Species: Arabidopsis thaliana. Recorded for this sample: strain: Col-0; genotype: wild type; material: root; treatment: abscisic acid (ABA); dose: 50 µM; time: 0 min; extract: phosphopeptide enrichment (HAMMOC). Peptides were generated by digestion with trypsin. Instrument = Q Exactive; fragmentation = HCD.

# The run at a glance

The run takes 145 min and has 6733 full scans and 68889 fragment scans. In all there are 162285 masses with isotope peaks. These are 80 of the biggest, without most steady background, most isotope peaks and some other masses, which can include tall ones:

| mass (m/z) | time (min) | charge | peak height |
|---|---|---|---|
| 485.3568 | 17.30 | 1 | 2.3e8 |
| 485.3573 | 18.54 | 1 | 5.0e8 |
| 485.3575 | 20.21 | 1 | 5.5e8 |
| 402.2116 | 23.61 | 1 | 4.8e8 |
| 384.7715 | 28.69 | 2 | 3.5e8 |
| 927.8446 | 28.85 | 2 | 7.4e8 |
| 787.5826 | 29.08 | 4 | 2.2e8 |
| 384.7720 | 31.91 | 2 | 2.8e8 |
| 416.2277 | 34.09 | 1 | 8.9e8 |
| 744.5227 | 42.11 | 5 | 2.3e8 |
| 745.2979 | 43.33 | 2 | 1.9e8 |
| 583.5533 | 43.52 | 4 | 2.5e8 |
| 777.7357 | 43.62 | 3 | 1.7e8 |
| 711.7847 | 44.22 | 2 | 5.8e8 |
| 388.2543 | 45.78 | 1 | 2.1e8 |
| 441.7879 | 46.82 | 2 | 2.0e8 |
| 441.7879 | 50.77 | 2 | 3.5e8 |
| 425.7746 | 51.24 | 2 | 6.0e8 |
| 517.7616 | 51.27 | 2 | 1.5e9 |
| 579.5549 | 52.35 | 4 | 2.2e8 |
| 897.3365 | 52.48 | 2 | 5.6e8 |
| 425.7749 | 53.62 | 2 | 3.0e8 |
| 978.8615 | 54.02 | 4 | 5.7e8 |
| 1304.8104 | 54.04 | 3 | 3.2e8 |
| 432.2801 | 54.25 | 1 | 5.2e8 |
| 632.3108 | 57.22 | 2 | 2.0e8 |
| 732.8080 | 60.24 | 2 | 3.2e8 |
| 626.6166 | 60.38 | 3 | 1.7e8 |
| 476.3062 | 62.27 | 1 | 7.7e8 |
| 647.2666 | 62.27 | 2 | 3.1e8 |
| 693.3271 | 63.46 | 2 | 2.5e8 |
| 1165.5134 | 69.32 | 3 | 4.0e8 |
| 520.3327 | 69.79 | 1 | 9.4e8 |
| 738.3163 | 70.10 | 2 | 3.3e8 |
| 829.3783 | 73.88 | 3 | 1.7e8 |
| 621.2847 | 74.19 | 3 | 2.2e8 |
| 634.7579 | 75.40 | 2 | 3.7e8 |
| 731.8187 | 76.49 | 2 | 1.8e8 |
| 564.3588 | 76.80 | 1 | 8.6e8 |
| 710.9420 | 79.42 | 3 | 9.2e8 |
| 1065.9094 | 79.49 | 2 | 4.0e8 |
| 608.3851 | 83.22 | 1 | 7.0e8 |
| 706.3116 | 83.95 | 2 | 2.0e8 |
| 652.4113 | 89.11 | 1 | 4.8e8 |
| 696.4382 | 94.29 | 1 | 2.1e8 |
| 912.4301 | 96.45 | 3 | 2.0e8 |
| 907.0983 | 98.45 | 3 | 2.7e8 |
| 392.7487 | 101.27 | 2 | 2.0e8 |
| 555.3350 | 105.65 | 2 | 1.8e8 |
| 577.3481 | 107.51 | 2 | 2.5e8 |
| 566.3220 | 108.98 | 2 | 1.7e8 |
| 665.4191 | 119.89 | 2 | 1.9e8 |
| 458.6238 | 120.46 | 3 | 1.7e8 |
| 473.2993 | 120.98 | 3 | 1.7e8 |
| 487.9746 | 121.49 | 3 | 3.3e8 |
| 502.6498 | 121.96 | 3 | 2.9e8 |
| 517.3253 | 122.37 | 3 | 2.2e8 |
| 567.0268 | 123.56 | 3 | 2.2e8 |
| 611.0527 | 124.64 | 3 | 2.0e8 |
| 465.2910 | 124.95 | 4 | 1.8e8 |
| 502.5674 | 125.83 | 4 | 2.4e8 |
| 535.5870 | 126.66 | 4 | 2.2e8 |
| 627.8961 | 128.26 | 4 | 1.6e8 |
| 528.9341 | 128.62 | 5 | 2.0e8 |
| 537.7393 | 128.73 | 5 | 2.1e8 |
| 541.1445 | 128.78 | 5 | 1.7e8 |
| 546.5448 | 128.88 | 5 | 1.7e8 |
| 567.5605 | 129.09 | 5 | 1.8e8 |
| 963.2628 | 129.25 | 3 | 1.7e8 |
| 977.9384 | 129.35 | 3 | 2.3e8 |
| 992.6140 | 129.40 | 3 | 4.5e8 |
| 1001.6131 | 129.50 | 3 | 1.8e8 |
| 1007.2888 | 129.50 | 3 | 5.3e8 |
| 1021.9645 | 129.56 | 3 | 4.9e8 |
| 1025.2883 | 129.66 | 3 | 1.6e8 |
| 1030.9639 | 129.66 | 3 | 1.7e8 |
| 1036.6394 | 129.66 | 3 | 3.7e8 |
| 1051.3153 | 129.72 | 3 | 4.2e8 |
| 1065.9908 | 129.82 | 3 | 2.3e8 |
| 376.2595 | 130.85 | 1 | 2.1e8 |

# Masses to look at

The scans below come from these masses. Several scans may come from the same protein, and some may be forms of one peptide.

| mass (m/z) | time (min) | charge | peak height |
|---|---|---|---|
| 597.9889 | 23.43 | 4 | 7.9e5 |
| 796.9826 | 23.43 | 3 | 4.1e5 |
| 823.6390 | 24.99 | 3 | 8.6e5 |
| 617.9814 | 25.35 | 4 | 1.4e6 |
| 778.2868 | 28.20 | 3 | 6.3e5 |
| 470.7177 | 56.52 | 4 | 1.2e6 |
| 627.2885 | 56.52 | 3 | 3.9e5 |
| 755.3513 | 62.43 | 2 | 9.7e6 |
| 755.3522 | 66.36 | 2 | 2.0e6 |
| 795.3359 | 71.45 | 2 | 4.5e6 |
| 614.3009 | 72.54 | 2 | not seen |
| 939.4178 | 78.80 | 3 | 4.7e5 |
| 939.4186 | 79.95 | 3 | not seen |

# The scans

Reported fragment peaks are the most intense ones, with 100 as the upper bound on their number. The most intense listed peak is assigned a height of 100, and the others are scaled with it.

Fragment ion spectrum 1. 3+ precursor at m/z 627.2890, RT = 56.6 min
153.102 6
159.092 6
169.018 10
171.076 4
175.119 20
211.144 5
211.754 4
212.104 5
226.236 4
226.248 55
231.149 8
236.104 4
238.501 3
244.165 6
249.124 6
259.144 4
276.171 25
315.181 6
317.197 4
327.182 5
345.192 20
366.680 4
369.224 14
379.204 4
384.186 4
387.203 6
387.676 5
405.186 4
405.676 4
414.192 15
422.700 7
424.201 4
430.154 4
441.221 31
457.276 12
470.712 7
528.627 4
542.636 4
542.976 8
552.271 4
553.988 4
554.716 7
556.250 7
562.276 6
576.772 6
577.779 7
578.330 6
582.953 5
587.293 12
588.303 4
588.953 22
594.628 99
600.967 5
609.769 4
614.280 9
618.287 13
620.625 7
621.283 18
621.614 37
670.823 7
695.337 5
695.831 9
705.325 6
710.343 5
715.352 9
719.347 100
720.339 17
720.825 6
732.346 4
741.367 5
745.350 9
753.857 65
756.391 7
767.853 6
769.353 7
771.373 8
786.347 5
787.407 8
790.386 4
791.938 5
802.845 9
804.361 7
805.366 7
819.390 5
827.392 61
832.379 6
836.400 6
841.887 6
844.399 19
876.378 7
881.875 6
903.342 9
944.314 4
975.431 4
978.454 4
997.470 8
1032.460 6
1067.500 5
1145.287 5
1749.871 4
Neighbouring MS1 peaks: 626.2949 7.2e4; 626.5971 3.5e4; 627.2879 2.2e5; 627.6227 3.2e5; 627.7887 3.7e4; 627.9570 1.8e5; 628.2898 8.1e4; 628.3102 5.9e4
Rank 1: KFS[+79.9663]PIVWDRDDHER
How sure: very high, 99%
Annotation: y1 = 175.12, y3 = 441.22, y4 = 556.25, y6²⁺ = 414.19, y9²⁺ = 614.28, y10²⁺ = 670.82, y11²⁺ = 719.35, y12²⁺ = 802.85, y13²⁺ = 876.38, b2 = 276.17, y6-H2O²⁺ = 405.19, y6-NH3²⁺ = 405.68, y11-H2O²⁺ = 710.34, y12-H3PO4²⁺ = 753.86, b2-NH3 = 259.14, b3-H3PO4 = 345.19, parent-H3PO4³⁺ = 594.63, parent-H2O³⁺ = 621.28, parent-NH3³⁺ = 621.61, internal PI = 211.14, immonium W = 159.09

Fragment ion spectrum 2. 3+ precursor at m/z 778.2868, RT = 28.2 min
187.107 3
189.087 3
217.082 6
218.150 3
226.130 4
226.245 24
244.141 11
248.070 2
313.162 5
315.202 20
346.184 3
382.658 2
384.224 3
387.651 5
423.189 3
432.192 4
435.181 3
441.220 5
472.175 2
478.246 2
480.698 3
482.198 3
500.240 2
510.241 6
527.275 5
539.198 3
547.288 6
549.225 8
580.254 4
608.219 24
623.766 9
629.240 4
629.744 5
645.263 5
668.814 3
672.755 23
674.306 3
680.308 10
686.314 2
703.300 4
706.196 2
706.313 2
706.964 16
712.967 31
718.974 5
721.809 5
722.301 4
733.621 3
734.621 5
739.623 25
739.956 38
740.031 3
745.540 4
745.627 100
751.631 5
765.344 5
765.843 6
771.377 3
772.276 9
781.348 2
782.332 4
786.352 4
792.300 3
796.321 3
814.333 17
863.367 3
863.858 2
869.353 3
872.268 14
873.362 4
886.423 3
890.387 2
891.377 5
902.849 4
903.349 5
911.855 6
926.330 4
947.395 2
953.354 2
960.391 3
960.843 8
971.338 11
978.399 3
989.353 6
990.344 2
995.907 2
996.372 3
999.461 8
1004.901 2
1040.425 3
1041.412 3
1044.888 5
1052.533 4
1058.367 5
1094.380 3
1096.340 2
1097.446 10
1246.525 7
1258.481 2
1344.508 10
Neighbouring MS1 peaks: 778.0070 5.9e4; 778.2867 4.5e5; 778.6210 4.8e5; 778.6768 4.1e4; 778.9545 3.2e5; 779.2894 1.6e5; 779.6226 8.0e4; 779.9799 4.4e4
Rank 1: RSS[+79.9663]QS[+79.9663]PSVSC[+57.0215]GGNSHYS[+79.9663]PAK
How sure: high, 90%
Other candidates: RS[+79.9663]SQS[+79.9663]PSVSC[+57.0215]GGNSHYS[+79.9663]PAK (very low, 10%)
The site of the modification is ambiguous.
Annotation under the best match: y2 = 218.15, y3 = 315.20, y4 = 482.20, y5 = 645.26, y6 = 782.33, y7 = 869.35, y7²⁺ = 435.18, y9 = 1040.43, y10 = 1097.45, y10²⁺ = 549.23, y11²⁺ = 629.24, y12 = 1344.51, y12²⁺ = 672.76, y15²⁺ = 814.33, b2 = 244.14, b4 = 539.20, b5 = 706.20, b8 = 989.35, b16²⁺ = 926.33, b18²⁺ = 1058.37, y4-H3PO4 = 384.22, y5-H3PO4 = 547.29, y6-H2O²⁺ = 382.66, y7-H3PO4 = 771.38, y10-H3PO4 = 999.46, y10-H3PO4²⁺ = 500.24, y11-H3PO4²⁺ = 580.25, y12-H3PO4 = 1246.53, y12-H3PO4²⁺ = 623.77, y15-H3PO4²⁺ = 765.34, y17-NH3²⁺ = 953.35, y18-H3PO4²⁺ = 996.37, b2-H2O = 226.13, b3-H3PO4 = 313.16, b4-H3PO4 = 441.22, b5-H3PO4 = 608.22, b7-H3PO4 = 792.30, b7-H2O = 872.27, b8-H3PO4 = 891.38, b8-H2O = 971.34, b9-H3PO4 = 978.40, b17-H3PO4²⁺ = 960.84, b19-H3PO4²⁺ = 1044.89, parent-H3PO4³⁺ = 745.63, parent-H2O³⁺ = 772.28, internal SV = 187.11, internal SC[+57.0215] = 248.07, y11²⁺ isotope = 629.74, y15-H3PO4²⁺ isotope = 765.84

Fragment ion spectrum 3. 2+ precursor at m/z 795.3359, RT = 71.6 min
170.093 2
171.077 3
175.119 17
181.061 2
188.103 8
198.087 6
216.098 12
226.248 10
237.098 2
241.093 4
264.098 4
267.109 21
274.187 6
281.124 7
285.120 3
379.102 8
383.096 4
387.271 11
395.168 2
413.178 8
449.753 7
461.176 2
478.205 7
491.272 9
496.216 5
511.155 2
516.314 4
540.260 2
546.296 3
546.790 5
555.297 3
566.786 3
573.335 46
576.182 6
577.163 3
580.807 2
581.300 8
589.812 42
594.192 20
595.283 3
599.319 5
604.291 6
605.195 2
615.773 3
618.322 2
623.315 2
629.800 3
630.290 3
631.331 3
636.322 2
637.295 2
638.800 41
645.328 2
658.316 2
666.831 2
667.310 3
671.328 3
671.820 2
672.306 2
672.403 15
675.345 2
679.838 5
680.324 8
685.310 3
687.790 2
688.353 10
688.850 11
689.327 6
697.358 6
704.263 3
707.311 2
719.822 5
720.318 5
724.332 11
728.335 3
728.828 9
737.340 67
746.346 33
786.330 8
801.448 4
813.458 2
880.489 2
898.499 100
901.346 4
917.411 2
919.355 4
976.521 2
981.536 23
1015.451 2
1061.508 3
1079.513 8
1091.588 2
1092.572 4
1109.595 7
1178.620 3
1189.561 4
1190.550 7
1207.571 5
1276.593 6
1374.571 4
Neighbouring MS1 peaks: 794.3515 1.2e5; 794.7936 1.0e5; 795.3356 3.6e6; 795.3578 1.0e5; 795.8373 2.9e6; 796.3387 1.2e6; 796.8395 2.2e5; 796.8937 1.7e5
Rank 1: NTS[+79.9663]QT[+79.9663]PEVGELVR
How sure: very high, 99%
Annotation: y1 = 175.12, y2 = 274.19, y3 = 387.27, y4 = 516.31, y5 = 573.34, y6 = 672.40, y7 = 801.45, y8 = 898.50, y8²⁺ = 449.75, y9 = 1079.51, y9²⁺ = 540.26, y10 = 1207.57, y10²⁺ = 604.29, y11 = 1374.57, y11²⁺ = 687.79, b2 = 216.10, b3 = 383.10, b4 = 511.16, y8-H2O = 880.49, y9-H3PO4 = 981.54, y9-H2O = 1061.51, y9-H3PO4²⁺ = 491.27, y10-H3PO4 = 1109.60, y10-H2O = 1189.56, y10-NH3 = 1190.55, y10-H3PO4²⁺ = 555.30, y10-H2O²⁺ = 595.28, y11-H3PO4 = 1276.59, y11-H3PO4²⁺ = 638.80, y12-H3PO4²⁺ = 689.33, b2-H2O = 198.09, b3-H3PO4 = 285.12, b4-H3PO4 = 413.18, b5-H3PO4 = 594.19, b8-H3PO4 = 919.36, a2 = 188.10, parent-H3PO4²⁺ = 746.35, parent-H2O²⁺ = 786.33

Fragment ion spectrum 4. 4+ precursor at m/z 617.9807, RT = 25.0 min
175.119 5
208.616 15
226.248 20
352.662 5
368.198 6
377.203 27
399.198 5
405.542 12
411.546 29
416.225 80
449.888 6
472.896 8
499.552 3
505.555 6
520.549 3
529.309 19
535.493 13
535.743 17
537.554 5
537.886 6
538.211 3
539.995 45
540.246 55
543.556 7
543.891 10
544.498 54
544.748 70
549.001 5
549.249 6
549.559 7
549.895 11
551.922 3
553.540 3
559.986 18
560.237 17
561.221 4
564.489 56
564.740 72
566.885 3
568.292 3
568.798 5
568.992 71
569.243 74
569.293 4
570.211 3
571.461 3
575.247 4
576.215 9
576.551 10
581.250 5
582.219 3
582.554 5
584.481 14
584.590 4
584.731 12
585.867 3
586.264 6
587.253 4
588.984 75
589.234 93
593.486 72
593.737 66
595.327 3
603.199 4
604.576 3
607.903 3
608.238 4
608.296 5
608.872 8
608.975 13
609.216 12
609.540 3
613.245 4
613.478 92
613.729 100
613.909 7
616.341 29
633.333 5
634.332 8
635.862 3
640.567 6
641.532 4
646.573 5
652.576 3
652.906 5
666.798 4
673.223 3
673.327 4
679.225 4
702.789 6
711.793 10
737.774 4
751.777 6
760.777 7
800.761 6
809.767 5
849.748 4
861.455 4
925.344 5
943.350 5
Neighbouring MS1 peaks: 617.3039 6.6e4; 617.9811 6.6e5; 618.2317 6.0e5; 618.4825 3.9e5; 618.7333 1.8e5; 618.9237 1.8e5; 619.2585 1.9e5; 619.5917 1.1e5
Rank 1: EGYRS[+79.9663]S[+79.9663]DS[+79.9663]DERGHHSLPGSR
How sure: moderate, 70%
Other candidates: EGY[+79.9663]RSS[+79.9663]DS[+79.9663]DERGHHSLPGSR (very low, 10%); EGY[+79.9663]RS[+79.9663]SDS[+79.9663]DERGHHSLPGSR (very low, 5%); EGY[+79.9663]RS[+79.9663]S[+79.9663]DSDERGHHSLPGSR (very low, 5%)
The site of the modification is ambiguous.
Annotation under the best match: y1 = 175.12, y4 = 416.23, y4²⁺ = 208.62, y5 = 529.31, y6 = 616.34, y7²⁺ = 377.20, y11³⁺ = 411.55, y12³⁺ = 449.89, y13³⁺ = 505.56, y14³⁺ = 543.89, y18⁴⁺ = 571.46, y4-NH3 = 399.20, y7-H2O²⁺ = 368.20, y11-NH3²⁺ = 608.30, b13-H3PO4²⁺ = 809.77, b13-H2O²⁺ = 849.75, parent-H3PO4⁴⁺ = 593.49, parent-H2O⁴⁺ = 613.48, parent-NH3⁴⁺ = 613.73, parent-H3PO4⁴⁺ isotope = 593.74

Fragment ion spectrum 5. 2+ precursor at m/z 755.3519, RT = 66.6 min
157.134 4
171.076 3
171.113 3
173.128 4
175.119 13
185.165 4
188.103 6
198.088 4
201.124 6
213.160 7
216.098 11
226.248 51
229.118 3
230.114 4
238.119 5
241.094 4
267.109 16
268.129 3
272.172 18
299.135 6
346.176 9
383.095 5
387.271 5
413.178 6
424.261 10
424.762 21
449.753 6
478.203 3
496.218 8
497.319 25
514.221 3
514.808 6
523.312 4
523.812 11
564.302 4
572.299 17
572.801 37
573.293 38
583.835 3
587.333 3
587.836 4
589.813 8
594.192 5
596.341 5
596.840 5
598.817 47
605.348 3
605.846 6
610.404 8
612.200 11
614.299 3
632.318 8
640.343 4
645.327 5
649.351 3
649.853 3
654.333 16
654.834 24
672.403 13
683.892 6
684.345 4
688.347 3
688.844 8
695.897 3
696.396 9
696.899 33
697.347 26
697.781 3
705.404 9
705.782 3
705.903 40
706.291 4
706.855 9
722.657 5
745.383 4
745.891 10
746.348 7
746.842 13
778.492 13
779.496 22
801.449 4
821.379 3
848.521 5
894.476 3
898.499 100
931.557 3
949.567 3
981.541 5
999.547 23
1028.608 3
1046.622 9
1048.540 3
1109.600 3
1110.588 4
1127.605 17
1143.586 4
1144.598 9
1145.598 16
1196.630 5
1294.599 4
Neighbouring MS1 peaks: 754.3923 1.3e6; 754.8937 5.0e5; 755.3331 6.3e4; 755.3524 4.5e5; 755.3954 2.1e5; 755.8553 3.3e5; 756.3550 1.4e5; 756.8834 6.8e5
Compared with scan 3, this peptide measures about 79.97 Da lighter. The peaks in common include that scan's b2, b3, y1, y3, y6, y7, y8 and y8²⁺. Shifted by that mass, divided by the ion's charge: that scan's y9 to 999.55, y10 to 1127.61, y10²⁺ to 564.30, y11 to 1294.60.
Rank 1: NTS[+79.9663]QTPEVGELVR
How sure: very high, 99%
Annotation: y1 = 175.12, y3 = 387.27, y6 = 672.40, y7 = 801.45, y8 = 898.50, y8²⁺ = 449.75, y9 = 999.55, y10 = 1127.61, y10²⁺ = 564.30, y11 = 1294.60, b2 = 216.10, b3 = 383.10, b5 = 612.20, y9-H2O = 981.54, y10-H2O = 1109.60, y10-NH3 = 1110.59, y11-H3PO4 = 1196.63, y11-H3PO4²⁺ = 598.82, b2-H2O = 198.09, b4-H3PO4 = 413.18, b5-H3PO4 = 514.22, b5-H2O = 594.19, a2 = 188.10, parent-H2O²⁺ = 746.35, parent-NH3²⁺ = 746.84

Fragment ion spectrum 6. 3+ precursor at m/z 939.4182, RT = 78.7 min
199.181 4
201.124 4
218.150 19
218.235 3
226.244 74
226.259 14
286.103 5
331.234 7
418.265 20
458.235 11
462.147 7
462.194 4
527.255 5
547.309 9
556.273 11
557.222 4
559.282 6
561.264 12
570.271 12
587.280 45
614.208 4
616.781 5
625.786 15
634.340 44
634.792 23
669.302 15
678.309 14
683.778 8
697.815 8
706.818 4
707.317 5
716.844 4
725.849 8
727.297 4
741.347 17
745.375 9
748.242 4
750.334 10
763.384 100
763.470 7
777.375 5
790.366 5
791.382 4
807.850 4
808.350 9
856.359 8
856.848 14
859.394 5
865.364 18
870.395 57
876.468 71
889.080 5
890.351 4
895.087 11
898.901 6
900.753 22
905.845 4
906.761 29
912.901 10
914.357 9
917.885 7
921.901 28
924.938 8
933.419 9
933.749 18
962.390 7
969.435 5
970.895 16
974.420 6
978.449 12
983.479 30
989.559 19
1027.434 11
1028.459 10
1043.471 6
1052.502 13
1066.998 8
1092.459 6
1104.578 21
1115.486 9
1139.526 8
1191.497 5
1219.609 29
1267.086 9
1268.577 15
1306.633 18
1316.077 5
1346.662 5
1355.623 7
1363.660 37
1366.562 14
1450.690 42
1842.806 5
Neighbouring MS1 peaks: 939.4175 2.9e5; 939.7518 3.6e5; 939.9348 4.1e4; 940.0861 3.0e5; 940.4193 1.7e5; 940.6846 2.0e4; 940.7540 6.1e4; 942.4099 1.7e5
Rank 1: SVDREPGELS[+79.9663]SESGSDDLIESESLAK
How sure: high, 95%
Annotation: y2 = 218.15, y3 = 331.23, y4 = 418.27, y5 = 547.31, y6 = 634.34, y7 = 763.38, y8 = 876.47, y9 = 989.56, y10 = 1104.58, y11 = 1219.61, y12 = 1306.63, y13 = 1363.66, y14 = 1450.69, y14²⁺ = 725.85, y15²⁺ = 790.37, y21²⁺ = 1115.49, b4 = 458.24, b5 = 587.28, b7 = 741.35, b8 = 870.40, b9 = 983.48, b12 = 1366.56, b12²⁺ = 683.78, b13²⁺ = 727.30, b17²⁺ = 914.36, b18²⁺ = 970.90, b19²⁺ = 1027.43, y2-NH3 = 201.12, y7-H2O = 745.38, y14-H2O²⁺ = 716.84, y18-H3PO4²⁺ = 924.94, b10-H3PO4 = 1052.50, b11-H3PO4 = 1139.53, b11-H3PO4²⁺ = 570.27, b12-H3PO4 = 1268.58, b12-H3PO4²⁺ = 634.79, b13-H3PO4²⁺ = 678.31, b14-H3PO4²⁺ = 706.82, b15-H3PO4²⁺ = 750.33, b16-H3PO4²⁺ = 807.85, b17-H3PO4²⁺ = 865.36, b17-NH3²⁺ = 905.85, b18-H3PO4 = 1842.81, b18-H3PO4²⁺ = 921.90, b19-H3PO4²⁺ = 978.45, a5 = 559.28, parent-H3PO4³⁺ = 906.76, parent-H2O³⁺ = 933.42, parent-NH3³⁺ = 933.75, b14-H3PO4²⁺ isotope = 707.32, b16-H3PO4²⁺ isotope = 808.35

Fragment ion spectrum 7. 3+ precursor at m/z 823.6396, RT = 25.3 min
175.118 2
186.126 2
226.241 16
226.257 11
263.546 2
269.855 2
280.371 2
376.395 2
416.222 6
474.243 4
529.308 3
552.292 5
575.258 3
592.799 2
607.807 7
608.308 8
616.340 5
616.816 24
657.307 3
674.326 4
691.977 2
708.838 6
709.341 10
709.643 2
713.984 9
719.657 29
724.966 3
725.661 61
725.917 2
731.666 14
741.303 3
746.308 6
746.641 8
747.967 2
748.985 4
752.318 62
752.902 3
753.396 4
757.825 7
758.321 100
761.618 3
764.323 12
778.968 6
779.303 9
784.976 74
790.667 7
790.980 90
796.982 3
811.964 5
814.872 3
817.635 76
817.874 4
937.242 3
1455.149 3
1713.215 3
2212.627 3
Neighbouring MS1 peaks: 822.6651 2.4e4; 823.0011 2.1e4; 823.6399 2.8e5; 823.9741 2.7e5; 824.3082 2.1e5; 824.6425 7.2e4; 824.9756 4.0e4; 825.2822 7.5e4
Rank 1: EGYRS[+79.9663]S[+79.9663]DS[+79.9663]DERGHHSLPGSR
How sure: moderate, 75%
Other candidates: EGY[+79.9663]RS[+79.9663]SDS[+79.9663]DERGHHSLPGSR (very low, 20%); EGY[+79.9663]RSS[+79.9663]DS[+79.9663]DERGHHSLPGSR (very low, 5%)
The site of the modification is ambiguous.
Annotation under the best match: y1 = 175.12, y4 = 416.22, y5 = 529.31, y6 = 616.34, y7 = 753.40, y9²⁺ = 474.24, y10²⁺ = 552.29, y11²⁺ = 616.82, y12²⁺ = 674.33, y13²⁺ = 757.83, y18³⁺ = 761.62, y11-H2O²⁺ = 607.81, y13-H3PO4²⁺ = 708.84, b5-H3PO4 = 575.26, b7-H2O = 937.24, parent-H3PO4³⁺ = 790.98, parent-H2O³⁺ = 817.64, y11-H2O²⁺ isotope = 608.31, y13-H3PO4²⁺ isotope = 709.34

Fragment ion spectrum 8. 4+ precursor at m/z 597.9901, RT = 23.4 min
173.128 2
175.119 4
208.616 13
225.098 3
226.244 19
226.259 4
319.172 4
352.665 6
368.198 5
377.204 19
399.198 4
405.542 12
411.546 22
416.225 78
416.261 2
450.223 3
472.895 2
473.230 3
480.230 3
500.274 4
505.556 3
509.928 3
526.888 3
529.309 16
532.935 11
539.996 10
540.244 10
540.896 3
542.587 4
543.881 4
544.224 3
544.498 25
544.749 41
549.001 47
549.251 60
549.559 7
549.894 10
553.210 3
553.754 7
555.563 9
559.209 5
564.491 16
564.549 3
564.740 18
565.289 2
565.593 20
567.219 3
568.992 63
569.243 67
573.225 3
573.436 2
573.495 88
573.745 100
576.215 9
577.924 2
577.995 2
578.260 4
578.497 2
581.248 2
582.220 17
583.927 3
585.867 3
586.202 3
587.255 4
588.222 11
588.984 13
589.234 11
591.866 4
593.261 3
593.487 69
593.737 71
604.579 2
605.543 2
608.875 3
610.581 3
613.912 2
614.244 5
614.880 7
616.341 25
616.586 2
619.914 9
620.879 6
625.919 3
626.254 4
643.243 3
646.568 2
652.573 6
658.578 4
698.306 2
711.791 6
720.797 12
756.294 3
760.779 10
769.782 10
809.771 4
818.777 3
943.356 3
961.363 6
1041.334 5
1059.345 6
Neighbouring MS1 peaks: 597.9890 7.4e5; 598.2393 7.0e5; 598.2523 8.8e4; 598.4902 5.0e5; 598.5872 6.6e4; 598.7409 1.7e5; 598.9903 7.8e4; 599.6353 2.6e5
Rank 1: EGYRSS[+79.9663]DS[+79.9663]DERGHHSLPGSR
How sure: very low, 30%
Other candidates: EGY[+79.9663]RSS[+79.9663]DSDERGHHSLPGSR (very low, 10%); EGYRS[+79.9663]SDS[+79.9663]DERGHHSLPGSR (very low, 10%); EGYRS[+79.9663]S[+79.9663]DSDERGHHSLPGSR (very low, 10%)
The site of the modification is ambiguous.
Annotation under the best match: y1 = 175.12, y3 = 319.17, y4 = 416.23, y4²⁺ = 208.62, y5 = 529.31, y6 = 616.34, y7²⁺ = 377.20, y11³⁺ = 411.55, y13³⁺ = 505.56, b5 = 593.26, b13²⁺ = 818.78, b14³⁺ = 591.87, b15³⁺ = 620.88, b16³⁺ = 658.58, y4-NH3 = 399.20, y7-H2O²⁺ = 368.20, b9-H3PO4 = 1059.35, b13-H3PO4²⁺ = 769.78, b13-H2O²⁺ = 809.77, parent-H3PO4⁴⁺ = 573.50, parent-H2O⁴⁺ = 593.49, parent-NH3⁴⁺ = 593.74, internal ERGH = 480.23, parent-H3PO4⁴⁺ isotope = 573.75

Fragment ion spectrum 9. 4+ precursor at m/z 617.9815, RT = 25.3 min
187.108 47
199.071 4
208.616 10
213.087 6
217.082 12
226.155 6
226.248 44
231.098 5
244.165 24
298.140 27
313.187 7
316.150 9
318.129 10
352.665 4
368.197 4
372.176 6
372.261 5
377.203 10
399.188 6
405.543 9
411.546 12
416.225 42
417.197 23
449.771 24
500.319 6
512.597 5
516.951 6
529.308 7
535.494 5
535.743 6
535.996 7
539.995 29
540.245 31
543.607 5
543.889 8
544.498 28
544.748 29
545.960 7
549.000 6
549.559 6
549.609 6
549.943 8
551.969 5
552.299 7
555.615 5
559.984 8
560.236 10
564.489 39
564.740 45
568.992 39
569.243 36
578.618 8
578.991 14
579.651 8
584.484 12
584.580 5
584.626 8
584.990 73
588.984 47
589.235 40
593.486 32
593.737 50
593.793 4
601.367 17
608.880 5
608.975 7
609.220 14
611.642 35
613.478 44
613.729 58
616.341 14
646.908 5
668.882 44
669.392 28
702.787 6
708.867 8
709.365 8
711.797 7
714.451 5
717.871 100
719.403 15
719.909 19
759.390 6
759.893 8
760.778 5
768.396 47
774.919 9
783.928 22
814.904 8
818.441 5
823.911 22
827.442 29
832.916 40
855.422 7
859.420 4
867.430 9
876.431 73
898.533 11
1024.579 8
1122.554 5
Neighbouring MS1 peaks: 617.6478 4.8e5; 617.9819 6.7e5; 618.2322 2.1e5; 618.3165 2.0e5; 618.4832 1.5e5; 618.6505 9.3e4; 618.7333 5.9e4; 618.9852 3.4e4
Rank 1: EGYRS[+79.9663]S[+79.9663]DS[+79.9663]DERGHHSLPGSR
How sure: low, 40%
Other candidates: EGY[+79.9663]RSS[+79.9663]DS[+79.9663]DERGHHSLPGSR (very low, 5%); EGY[+79.9663]RS[+79.9663]SDS[+79.9663]DERGHHSLPGSR (very low, 5%)
The site of the modification is ambiguous.
Annotation under the best match: y4 = 416.23, y4²⁺ = 208.62, y5 = 529.31, y6 = 616.34, y7²⁺ = 377.20, y10²⁺ = 552.30, y11³⁺ = 411.55, y7-H2O²⁺ = 368.20, parent-H3PO4⁴⁺ = 593.49, parent-H2O⁴⁺ = 613.48, parent-NH3⁴⁺ = 613.73, parent-H3PO4⁴⁺ isotope = 593.74

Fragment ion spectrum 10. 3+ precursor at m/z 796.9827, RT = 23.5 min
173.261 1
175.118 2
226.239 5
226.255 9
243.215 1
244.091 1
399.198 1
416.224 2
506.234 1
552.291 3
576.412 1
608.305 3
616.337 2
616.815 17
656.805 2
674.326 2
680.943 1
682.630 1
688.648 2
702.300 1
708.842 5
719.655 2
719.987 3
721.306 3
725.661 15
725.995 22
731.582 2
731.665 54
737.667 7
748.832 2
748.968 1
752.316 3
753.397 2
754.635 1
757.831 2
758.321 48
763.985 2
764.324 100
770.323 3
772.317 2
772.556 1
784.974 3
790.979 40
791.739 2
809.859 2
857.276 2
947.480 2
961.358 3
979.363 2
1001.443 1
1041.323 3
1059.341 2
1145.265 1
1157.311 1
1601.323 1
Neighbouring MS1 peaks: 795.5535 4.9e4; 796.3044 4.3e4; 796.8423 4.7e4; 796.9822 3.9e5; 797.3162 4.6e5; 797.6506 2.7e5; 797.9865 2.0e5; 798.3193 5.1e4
Rank 1: EGYRS[+79.9663]SDS[+79.9663]DERGHHSLPGSR
How sure: moderate, 70%
Other candidates: EGYRSS[+79.9663]DS[+79.9663]DERGHHSLPGSR (very low, 15%); EGYRS[+79.9663]S[+79.9663]DSDERGHHSLPGSR (very low, 10%)
The site of the modification is ambiguous.
Annotation under the best match: y1 = 175.12, y4 = 416.22, y6 = 616.34, y7 = 753.40, y9 = 947.48, y10²⁺ = 552.29, y11²⁺ = 616.82, y12²⁺ = 674.33, y13²⁺ = 757.83, b4 = 506.23, b9 = 1157.31, y4-NH3 = 399.20, y11-NH3²⁺ = 608.31, y13-H3PO4²⁺ = 708.84, y15-H3PO4²⁺ = 809.86, b7-H2O = 857.28, b9-H3PO4 = 1059.34, parent-H3PO4³⁺ = 764.32, parent-H2O³⁺ = 790.98

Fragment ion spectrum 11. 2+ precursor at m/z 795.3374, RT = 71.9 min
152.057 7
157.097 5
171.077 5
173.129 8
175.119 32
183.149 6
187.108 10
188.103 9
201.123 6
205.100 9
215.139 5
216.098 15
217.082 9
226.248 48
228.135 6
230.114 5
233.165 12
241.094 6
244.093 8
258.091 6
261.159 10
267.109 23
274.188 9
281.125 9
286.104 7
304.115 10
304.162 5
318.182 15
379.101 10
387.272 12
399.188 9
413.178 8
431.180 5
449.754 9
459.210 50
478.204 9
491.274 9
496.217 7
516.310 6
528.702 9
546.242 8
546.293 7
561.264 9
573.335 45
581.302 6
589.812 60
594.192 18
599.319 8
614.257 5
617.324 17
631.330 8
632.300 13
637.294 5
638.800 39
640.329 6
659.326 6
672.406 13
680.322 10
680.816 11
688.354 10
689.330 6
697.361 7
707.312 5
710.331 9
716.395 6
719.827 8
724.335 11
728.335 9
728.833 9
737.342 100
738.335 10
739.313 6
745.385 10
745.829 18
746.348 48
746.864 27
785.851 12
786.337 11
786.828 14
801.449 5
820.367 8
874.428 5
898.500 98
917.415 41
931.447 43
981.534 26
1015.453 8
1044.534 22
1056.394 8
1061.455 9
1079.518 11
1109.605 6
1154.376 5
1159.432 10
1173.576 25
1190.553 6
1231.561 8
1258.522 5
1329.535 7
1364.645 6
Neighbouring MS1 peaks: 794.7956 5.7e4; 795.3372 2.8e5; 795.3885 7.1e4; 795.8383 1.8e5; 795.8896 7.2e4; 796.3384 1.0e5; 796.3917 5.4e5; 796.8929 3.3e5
The same precursor as scan 3 and at about the same time. Recurring here: that scan's y3, y4, y5, y6, y7, y8, y8²⁺ and y9.
Rank 1: NTS[+79.9663]QT[+79.9663]PEVGELVR
How sure: very high, 99%
Annotation: y1 = 175.12, y2 = 274.19, y3 = 387.27, y4 = 516.31, y5 = 573.34, y6 = 672.41, y7 = 801.45, y8 = 898.50, y8²⁺ = 449.75, y9 = 1079.52, b2 = 216.10, y9-H3PO4 = 981.53, y9-H3PO4²⁺ = 491.27, y10-H3PO4 = 1109.61, y10-NH3 = 1190.55, y11-H3PO4²⁺ = 638.80, y12-H3PO4²⁺ = 689.33, b4-H3PO4 = 413.18, b5-H3PO4 = 594.19, a2 = 188.10, parent-H3PO4²⁺ = 746.35, parent-H2O²⁺ = 786.34, parent-NH3²⁺ = 786.83

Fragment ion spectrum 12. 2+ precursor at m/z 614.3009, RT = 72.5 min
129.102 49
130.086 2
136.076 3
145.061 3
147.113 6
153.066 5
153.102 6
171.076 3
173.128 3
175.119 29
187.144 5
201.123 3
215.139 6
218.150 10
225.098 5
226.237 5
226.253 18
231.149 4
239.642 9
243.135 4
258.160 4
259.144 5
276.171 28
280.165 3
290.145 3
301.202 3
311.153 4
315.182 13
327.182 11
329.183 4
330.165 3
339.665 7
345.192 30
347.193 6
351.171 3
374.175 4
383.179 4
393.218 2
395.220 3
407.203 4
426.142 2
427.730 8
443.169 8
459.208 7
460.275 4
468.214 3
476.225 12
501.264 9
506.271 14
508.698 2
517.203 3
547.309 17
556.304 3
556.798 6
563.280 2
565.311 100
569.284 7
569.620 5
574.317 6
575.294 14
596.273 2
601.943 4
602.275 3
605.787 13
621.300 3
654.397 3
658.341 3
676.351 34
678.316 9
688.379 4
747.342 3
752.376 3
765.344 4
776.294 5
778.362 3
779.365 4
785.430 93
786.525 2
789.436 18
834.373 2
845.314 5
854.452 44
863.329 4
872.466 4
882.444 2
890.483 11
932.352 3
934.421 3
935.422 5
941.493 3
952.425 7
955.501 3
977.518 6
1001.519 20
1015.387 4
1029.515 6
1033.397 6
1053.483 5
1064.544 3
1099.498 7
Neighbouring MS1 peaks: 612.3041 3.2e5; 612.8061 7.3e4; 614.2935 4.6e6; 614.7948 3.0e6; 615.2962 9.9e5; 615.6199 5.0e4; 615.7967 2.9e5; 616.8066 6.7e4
Relative to scan 1, the neutral mass is about 652.26 Da lighter. The peaks in common include that scan's b2 and y1. Moved by the same mass, divided by the ion's charge: that scan's y11²⁺ to 393.22 (y6²⁺ here).
Rank 1: KFS[+79.9663]PIVWDR
How sure: very high, 99%
Annotation: y1 = 175.12, y2 = 290.15, y3 = 476.23, y4 = 575.29, y5 = 688.38, y6 = 785.43, y6²⁺ = 393.22, y7 = 952.43, y8 = 1099.50, b2 = 276.17, b3 = 443.17, b6 = 752.38, b8 = 1053.48, y7-H3PO4 = 854.45, y7-H2O = 934.42, y7-H3PO4²⁺ = 427.73, y8-H3PO4 = 1001.52, y8-H3PO4²⁺ = 501.26, b2-H2O = 258.16, b2-NH3 = 259.14, b3-H3PO4 = 345.19, b3-NH3 = 426.14, b6-H3PO4 = 654.40, b8-H3PO4 = 955.50, parent-H3PO4²⁺ = 565.31, parent-NH3²⁺ = 605.79

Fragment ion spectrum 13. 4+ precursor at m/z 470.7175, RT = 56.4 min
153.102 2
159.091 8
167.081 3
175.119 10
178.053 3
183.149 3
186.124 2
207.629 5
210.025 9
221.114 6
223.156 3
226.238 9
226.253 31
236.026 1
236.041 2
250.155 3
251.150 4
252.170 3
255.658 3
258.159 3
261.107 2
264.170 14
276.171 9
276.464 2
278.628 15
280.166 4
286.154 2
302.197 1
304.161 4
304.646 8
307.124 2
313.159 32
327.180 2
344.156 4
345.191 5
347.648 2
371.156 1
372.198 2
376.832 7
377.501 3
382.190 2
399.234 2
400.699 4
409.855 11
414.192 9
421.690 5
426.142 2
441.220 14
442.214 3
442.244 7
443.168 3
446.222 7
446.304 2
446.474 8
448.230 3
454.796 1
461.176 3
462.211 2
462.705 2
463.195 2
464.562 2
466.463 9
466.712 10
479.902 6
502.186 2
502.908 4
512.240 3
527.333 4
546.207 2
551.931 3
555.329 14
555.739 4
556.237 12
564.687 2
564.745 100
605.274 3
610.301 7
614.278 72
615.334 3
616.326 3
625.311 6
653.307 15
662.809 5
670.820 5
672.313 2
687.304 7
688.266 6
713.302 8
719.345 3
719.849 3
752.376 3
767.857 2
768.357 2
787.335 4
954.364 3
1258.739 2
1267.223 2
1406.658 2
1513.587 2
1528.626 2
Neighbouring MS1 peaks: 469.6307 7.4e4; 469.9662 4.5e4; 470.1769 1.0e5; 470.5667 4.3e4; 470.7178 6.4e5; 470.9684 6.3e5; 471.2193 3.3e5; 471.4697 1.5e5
The same neutral mass as scan 1, at another charge and at about the same time. Recurring here: that scan's b2, y1, y3, y6²⁺, y9²⁺, y10²⁺ and y11²⁺.
Rank 1: KFS[+79.9663]PIVWDRDDHER
How sure: very high, 99%
Annotation: y1 = 175.12, y2 = 304.16, y3 = 441.22, y3²⁺ = 221.11, y4²⁺ = 278.63, y6²⁺ = 414.19, y6³⁺ = 276.46, y8²⁺ = 564.75, y8³⁺ = 376.83, y9²⁺ = 614.28, y9³⁺ = 409.86, y10²⁺ = 670.82, y11²⁺ = 719.35, y11³⁺ = 479.90, b2 = 276.17, b3 = 443.17, b5 = 653.31, b6 = 752.38, b10²⁺ = 662.81, y2-H2O = 286.15, y7-H2O²⁺ = 462.71, y7-NH3²⁺ = 463.20, y8-H2O²⁺ = 555.74, y9-H2O²⁺ = 605.27, b2-H2O = 258.16, b3-H3PO4 = 345.19, b3-NH3 = 426.14, b4-H3PO4 = 442.24, b5-H3PO4 = 555.33, a5 = 625.31, parent-H3PO4⁴⁺ = 446.22, parent-NH3⁴⁺ = 466.46, internal DRDD = 502.19, immonium W = 159.09, parent-H3PO4⁴⁺ isotope = 446.47, parent-NH3⁴⁺ isotope = 466.71, y11²⁺ isotope = 719.85

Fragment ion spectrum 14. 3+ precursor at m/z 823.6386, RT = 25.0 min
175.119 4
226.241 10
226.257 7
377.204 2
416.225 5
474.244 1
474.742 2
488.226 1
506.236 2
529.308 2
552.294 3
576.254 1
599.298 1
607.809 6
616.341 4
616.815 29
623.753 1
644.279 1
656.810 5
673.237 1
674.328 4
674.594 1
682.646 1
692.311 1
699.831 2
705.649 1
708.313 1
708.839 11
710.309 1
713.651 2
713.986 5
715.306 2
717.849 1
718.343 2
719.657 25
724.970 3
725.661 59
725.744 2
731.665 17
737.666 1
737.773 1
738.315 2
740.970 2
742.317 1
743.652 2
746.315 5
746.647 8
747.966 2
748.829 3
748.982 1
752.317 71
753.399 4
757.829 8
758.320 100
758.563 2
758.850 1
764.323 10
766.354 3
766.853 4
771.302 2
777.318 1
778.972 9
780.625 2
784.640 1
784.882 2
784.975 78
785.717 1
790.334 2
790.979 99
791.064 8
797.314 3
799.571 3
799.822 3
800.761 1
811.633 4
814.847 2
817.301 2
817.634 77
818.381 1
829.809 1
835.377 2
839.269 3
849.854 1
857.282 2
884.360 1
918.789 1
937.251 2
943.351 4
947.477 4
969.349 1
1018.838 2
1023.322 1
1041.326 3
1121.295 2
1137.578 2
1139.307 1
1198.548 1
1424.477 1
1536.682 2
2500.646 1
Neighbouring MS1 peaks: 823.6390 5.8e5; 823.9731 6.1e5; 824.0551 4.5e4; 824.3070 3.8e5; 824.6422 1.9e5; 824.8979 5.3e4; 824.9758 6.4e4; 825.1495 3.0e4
Rank 1: EGYRS[+79.9663]S[+79.9663]DS[+79.9663]DERGHHSLPGSR
How sure: very high, 98%
Annotation: y1 = 175.12, y4 = 416.23, y5 = 529.31, y6 = 616.34, y7 = 753.40, y7²⁺ = 377.20, y9 = 947.48, y9²⁺ = 474.24, y10²⁺ = 552.29, y11²⁺ = 616.82, y12²⁺ = 674.33, y13²⁺ = 757.83, y19³⁺ = 780.63, b4 = 506.24, b5 = 673.24, y11-H2O²⁺ = 607.81, y13-H3PO4²⁺ = 708.84, y13-H2O²⁺ = 748.83, y14-H3PO4²⁺ = 766.35, y15-H3PO4²⁺ = 849.85, b4-H2O = 488.23, b7-H3PO4 = 857.28, b7-H2O = 937.25, b9-H3PO4 = 1139.31, b16-NH3²⁺ = 1018.84, parent-H3PO4³⁺ = 790.98, parent-H2O³⁺ = 817.63, y9²⁺ isotope = 474.74, y14-H3PO4²⁺ isotope = 766.85

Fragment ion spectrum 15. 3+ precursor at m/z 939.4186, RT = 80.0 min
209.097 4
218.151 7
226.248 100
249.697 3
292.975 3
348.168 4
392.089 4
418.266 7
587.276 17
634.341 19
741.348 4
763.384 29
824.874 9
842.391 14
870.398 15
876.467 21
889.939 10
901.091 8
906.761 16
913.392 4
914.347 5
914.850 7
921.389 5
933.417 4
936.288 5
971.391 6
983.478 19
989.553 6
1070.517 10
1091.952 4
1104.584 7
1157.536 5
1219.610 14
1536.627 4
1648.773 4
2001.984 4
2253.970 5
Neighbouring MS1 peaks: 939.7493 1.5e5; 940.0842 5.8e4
The same precursor as scan 6. A modification may sit on another residue here, which would move the fragments between the two sites. The peaks in common include that scan's y2, y4, y6, y7, y8, y9, y10 and y11.
Rank 1: SVDREPGELSSES[+79.9663]GSDDLIESESLAK
How sure: low, 60%
Other candidates: SVDREPGELSSESGS[+79.9663]DDLIESESLAK (very low, 30%); SVDREPGELSS[+79.9663]ESGSDDLIESESLAK (very low, 10%)
The site of the modification is ambiguous.
Annotation under the best match: y2 = 218.15, y4 = 418.27, y6 = 634.34, y7 = 763.38, y8 = 876.47, y9 = 989.55, y10 = 1104.58, y11 = 1219.61, b5 = 587.28, b7 = 741.35, b8 = 870.40, b9 = 983.48, b10 = 1070.52, b11 = 1157.54, b17²⁺ = 914.35, b20²⁺ = 1091.95, y16-H3PO4 = 1648.77, y16-H3PO4²⁺ = 824.87, parent-H3PO4³⁺ = 906.76, parent-H2O³⁺ = 933.42, b17²⁺ isotope = 914.85

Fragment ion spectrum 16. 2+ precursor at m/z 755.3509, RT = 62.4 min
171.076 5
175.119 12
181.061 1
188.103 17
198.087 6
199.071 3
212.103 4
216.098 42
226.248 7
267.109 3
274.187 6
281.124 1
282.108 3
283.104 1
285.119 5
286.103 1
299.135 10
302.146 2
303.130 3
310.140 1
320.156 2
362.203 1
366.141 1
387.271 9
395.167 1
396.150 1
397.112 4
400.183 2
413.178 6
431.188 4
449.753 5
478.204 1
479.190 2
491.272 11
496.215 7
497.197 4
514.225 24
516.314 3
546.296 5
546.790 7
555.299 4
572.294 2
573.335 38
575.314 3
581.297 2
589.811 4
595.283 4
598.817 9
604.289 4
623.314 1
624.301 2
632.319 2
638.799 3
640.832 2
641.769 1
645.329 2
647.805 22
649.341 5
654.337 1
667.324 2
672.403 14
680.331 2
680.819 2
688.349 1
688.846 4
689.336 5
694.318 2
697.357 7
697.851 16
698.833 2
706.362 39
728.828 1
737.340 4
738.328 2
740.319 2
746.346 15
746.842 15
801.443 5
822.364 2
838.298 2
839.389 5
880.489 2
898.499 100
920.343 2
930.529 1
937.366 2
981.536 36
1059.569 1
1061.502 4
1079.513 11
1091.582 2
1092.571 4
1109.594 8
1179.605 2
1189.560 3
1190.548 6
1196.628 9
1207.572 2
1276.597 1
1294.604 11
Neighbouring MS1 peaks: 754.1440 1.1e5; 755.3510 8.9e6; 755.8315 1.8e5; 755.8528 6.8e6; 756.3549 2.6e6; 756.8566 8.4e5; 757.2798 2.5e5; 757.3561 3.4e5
Same precursor as scan 5, but 4 min earlier. A modification may sit on another residue here, which would move the fragments between the two sites. The peaks in common include that scan's b2, y1, y3, y6, y7, y8, y8²⁺ and y11.
Rank 1: NTSQT[+79.9663]PEVGELVR
How sure: very high, 99%
Annotation: y1 = 175.12, y2 = 274.19, y3 = 387.27, y4 = 516.31, y5 = 573.34, y6 = 672.40, y7 = 801.44, y8 = 898.50, y8²⁺ = 449.75, y9 = 1079.51, y10 = 1207.57, y10²⁺ = 604.29, y11 = 1294.60, y11²⁺ = 647.81, b2 = 216.10, b3 = 303.13, b4 = 431.19, b7 = 838.30, b8 = 937.37, y8-H2O = 880.49, y9-H3PO4 = 981.54, y9-H2O = 1061.50, y9-H3PO4²⁺ = 491.27, y10-H3PO4 = 1109.59, y10-H2O = 1189.56, y10-NH3 = 1190.55, y10-H3PO4²⁺ = 555.30, y10-H2O²⁺ = 595.28, y11-H3PO4 = 1196.63, y11-H2O = 1276.60, y11-H3PO4²⁺ = 598.82, y11-H2O²⁺ = 638.80, y12-H3PO4²⁺ = 649.34, b2-H2O = 198.09, b2-NH3 = 199.07, b3-H2O = 285.12, b3-NH3 = 286.10, b4-H2O = 413.18, b5-H3PO4 = 514.23, b7-H3PO4 = 740.32, b8-H3PO4 = 839.39, b8-NH3 = 920.34, a2 = 188.10, parent-H3PO4²⁺ = 706.36, parent-H2O²⁺ = 746.35, parent-NH3²⁺ = 746.84, internal SQT[+79.9663] = 397.11

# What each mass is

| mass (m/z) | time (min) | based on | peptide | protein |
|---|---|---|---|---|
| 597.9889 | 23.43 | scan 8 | EGYRSS[+79.9663]DS[+79.9663]DERGHHSLPGSR (only a guess) | cyclin-dependent kinase (A0A7G2E4R9), if the peptide is right |
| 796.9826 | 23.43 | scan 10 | EGYRS[+79.9663]SDS[+79.9663]DERGHHSLPGSR (site uncertain) | cyclin-dependent kinase (A0A7G2E4R9) |
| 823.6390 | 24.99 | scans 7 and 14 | EGYRS[+79.9663]S[+79.9663]DS[+79.9663]DERGHHSLPGSR | cyclin-dependent kinase (A0A7G2E4R9) |
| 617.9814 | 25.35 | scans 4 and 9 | EGYRS[+79.9663]S[+79.9663]DS[+79.9663]DERGHHSLPGSR (site uncertain) | cyclin-dependent kinase (A0A7G2E4R9) |
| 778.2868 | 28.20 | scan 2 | RSS[+79.9663]QS[+79.9663]PSVSC[+57.0215]GGNSHYS[+79.9663]PAK (site uncertain) | cyclin-dependent kinase (A0A7G2E4R9) |
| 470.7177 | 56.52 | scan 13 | KFS[+79.9663]PIVWDRDDHER | cyclin-dependent kinase (A0A7G2E4R9) |
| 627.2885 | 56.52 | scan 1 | KFS[+79.9663]PIVWDRDDHER | cyclin-dependent kinase (A0A7G2E4R9) |
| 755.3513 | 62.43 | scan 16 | NTSQT[+79.9663]PEVGELVR | cyclin-dependent kinase (A0A7G2E4R9) |
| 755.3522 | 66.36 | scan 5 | NTS[+79.9663]QTPEVGELVR | cyclin-dependent kinase (A0A7G2E4R9) |
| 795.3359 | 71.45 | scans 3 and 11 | NTS[+79.9663]QT[+79.9663]PEVGELVR | cyclin-dependent kinase (A0A7G2E4R9) |
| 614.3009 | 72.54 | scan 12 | KFS[+79.9663]PIVWDR | cyclin-dependent kinase (A0A7G2E4R9) |
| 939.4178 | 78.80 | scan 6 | SVDREPGELS[+79.9663]SESGSDDLIESESLAK | cyclin-dependent kinase (A0A7G2E4R9) |
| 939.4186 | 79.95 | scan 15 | SVDREPGELSSES[+79.9663]GSDDLIESESLAK (site uncertain) | cyclin-dependent kinase (A0A7G2E4R9) |

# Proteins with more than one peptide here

- Scans 1, 2, 3, 4, 5, 6, 7, 10, 11, 12, 13, 14, 15 and 16: 6 peptides of cyclin-dependent kinase (AT9943_LOCUS4874, A0A7G2E4R9). These scans cover residues 104-129, 150-163, 187-206 and 307-339 of its 760 residues. Scans 8 and 9 may belong here too.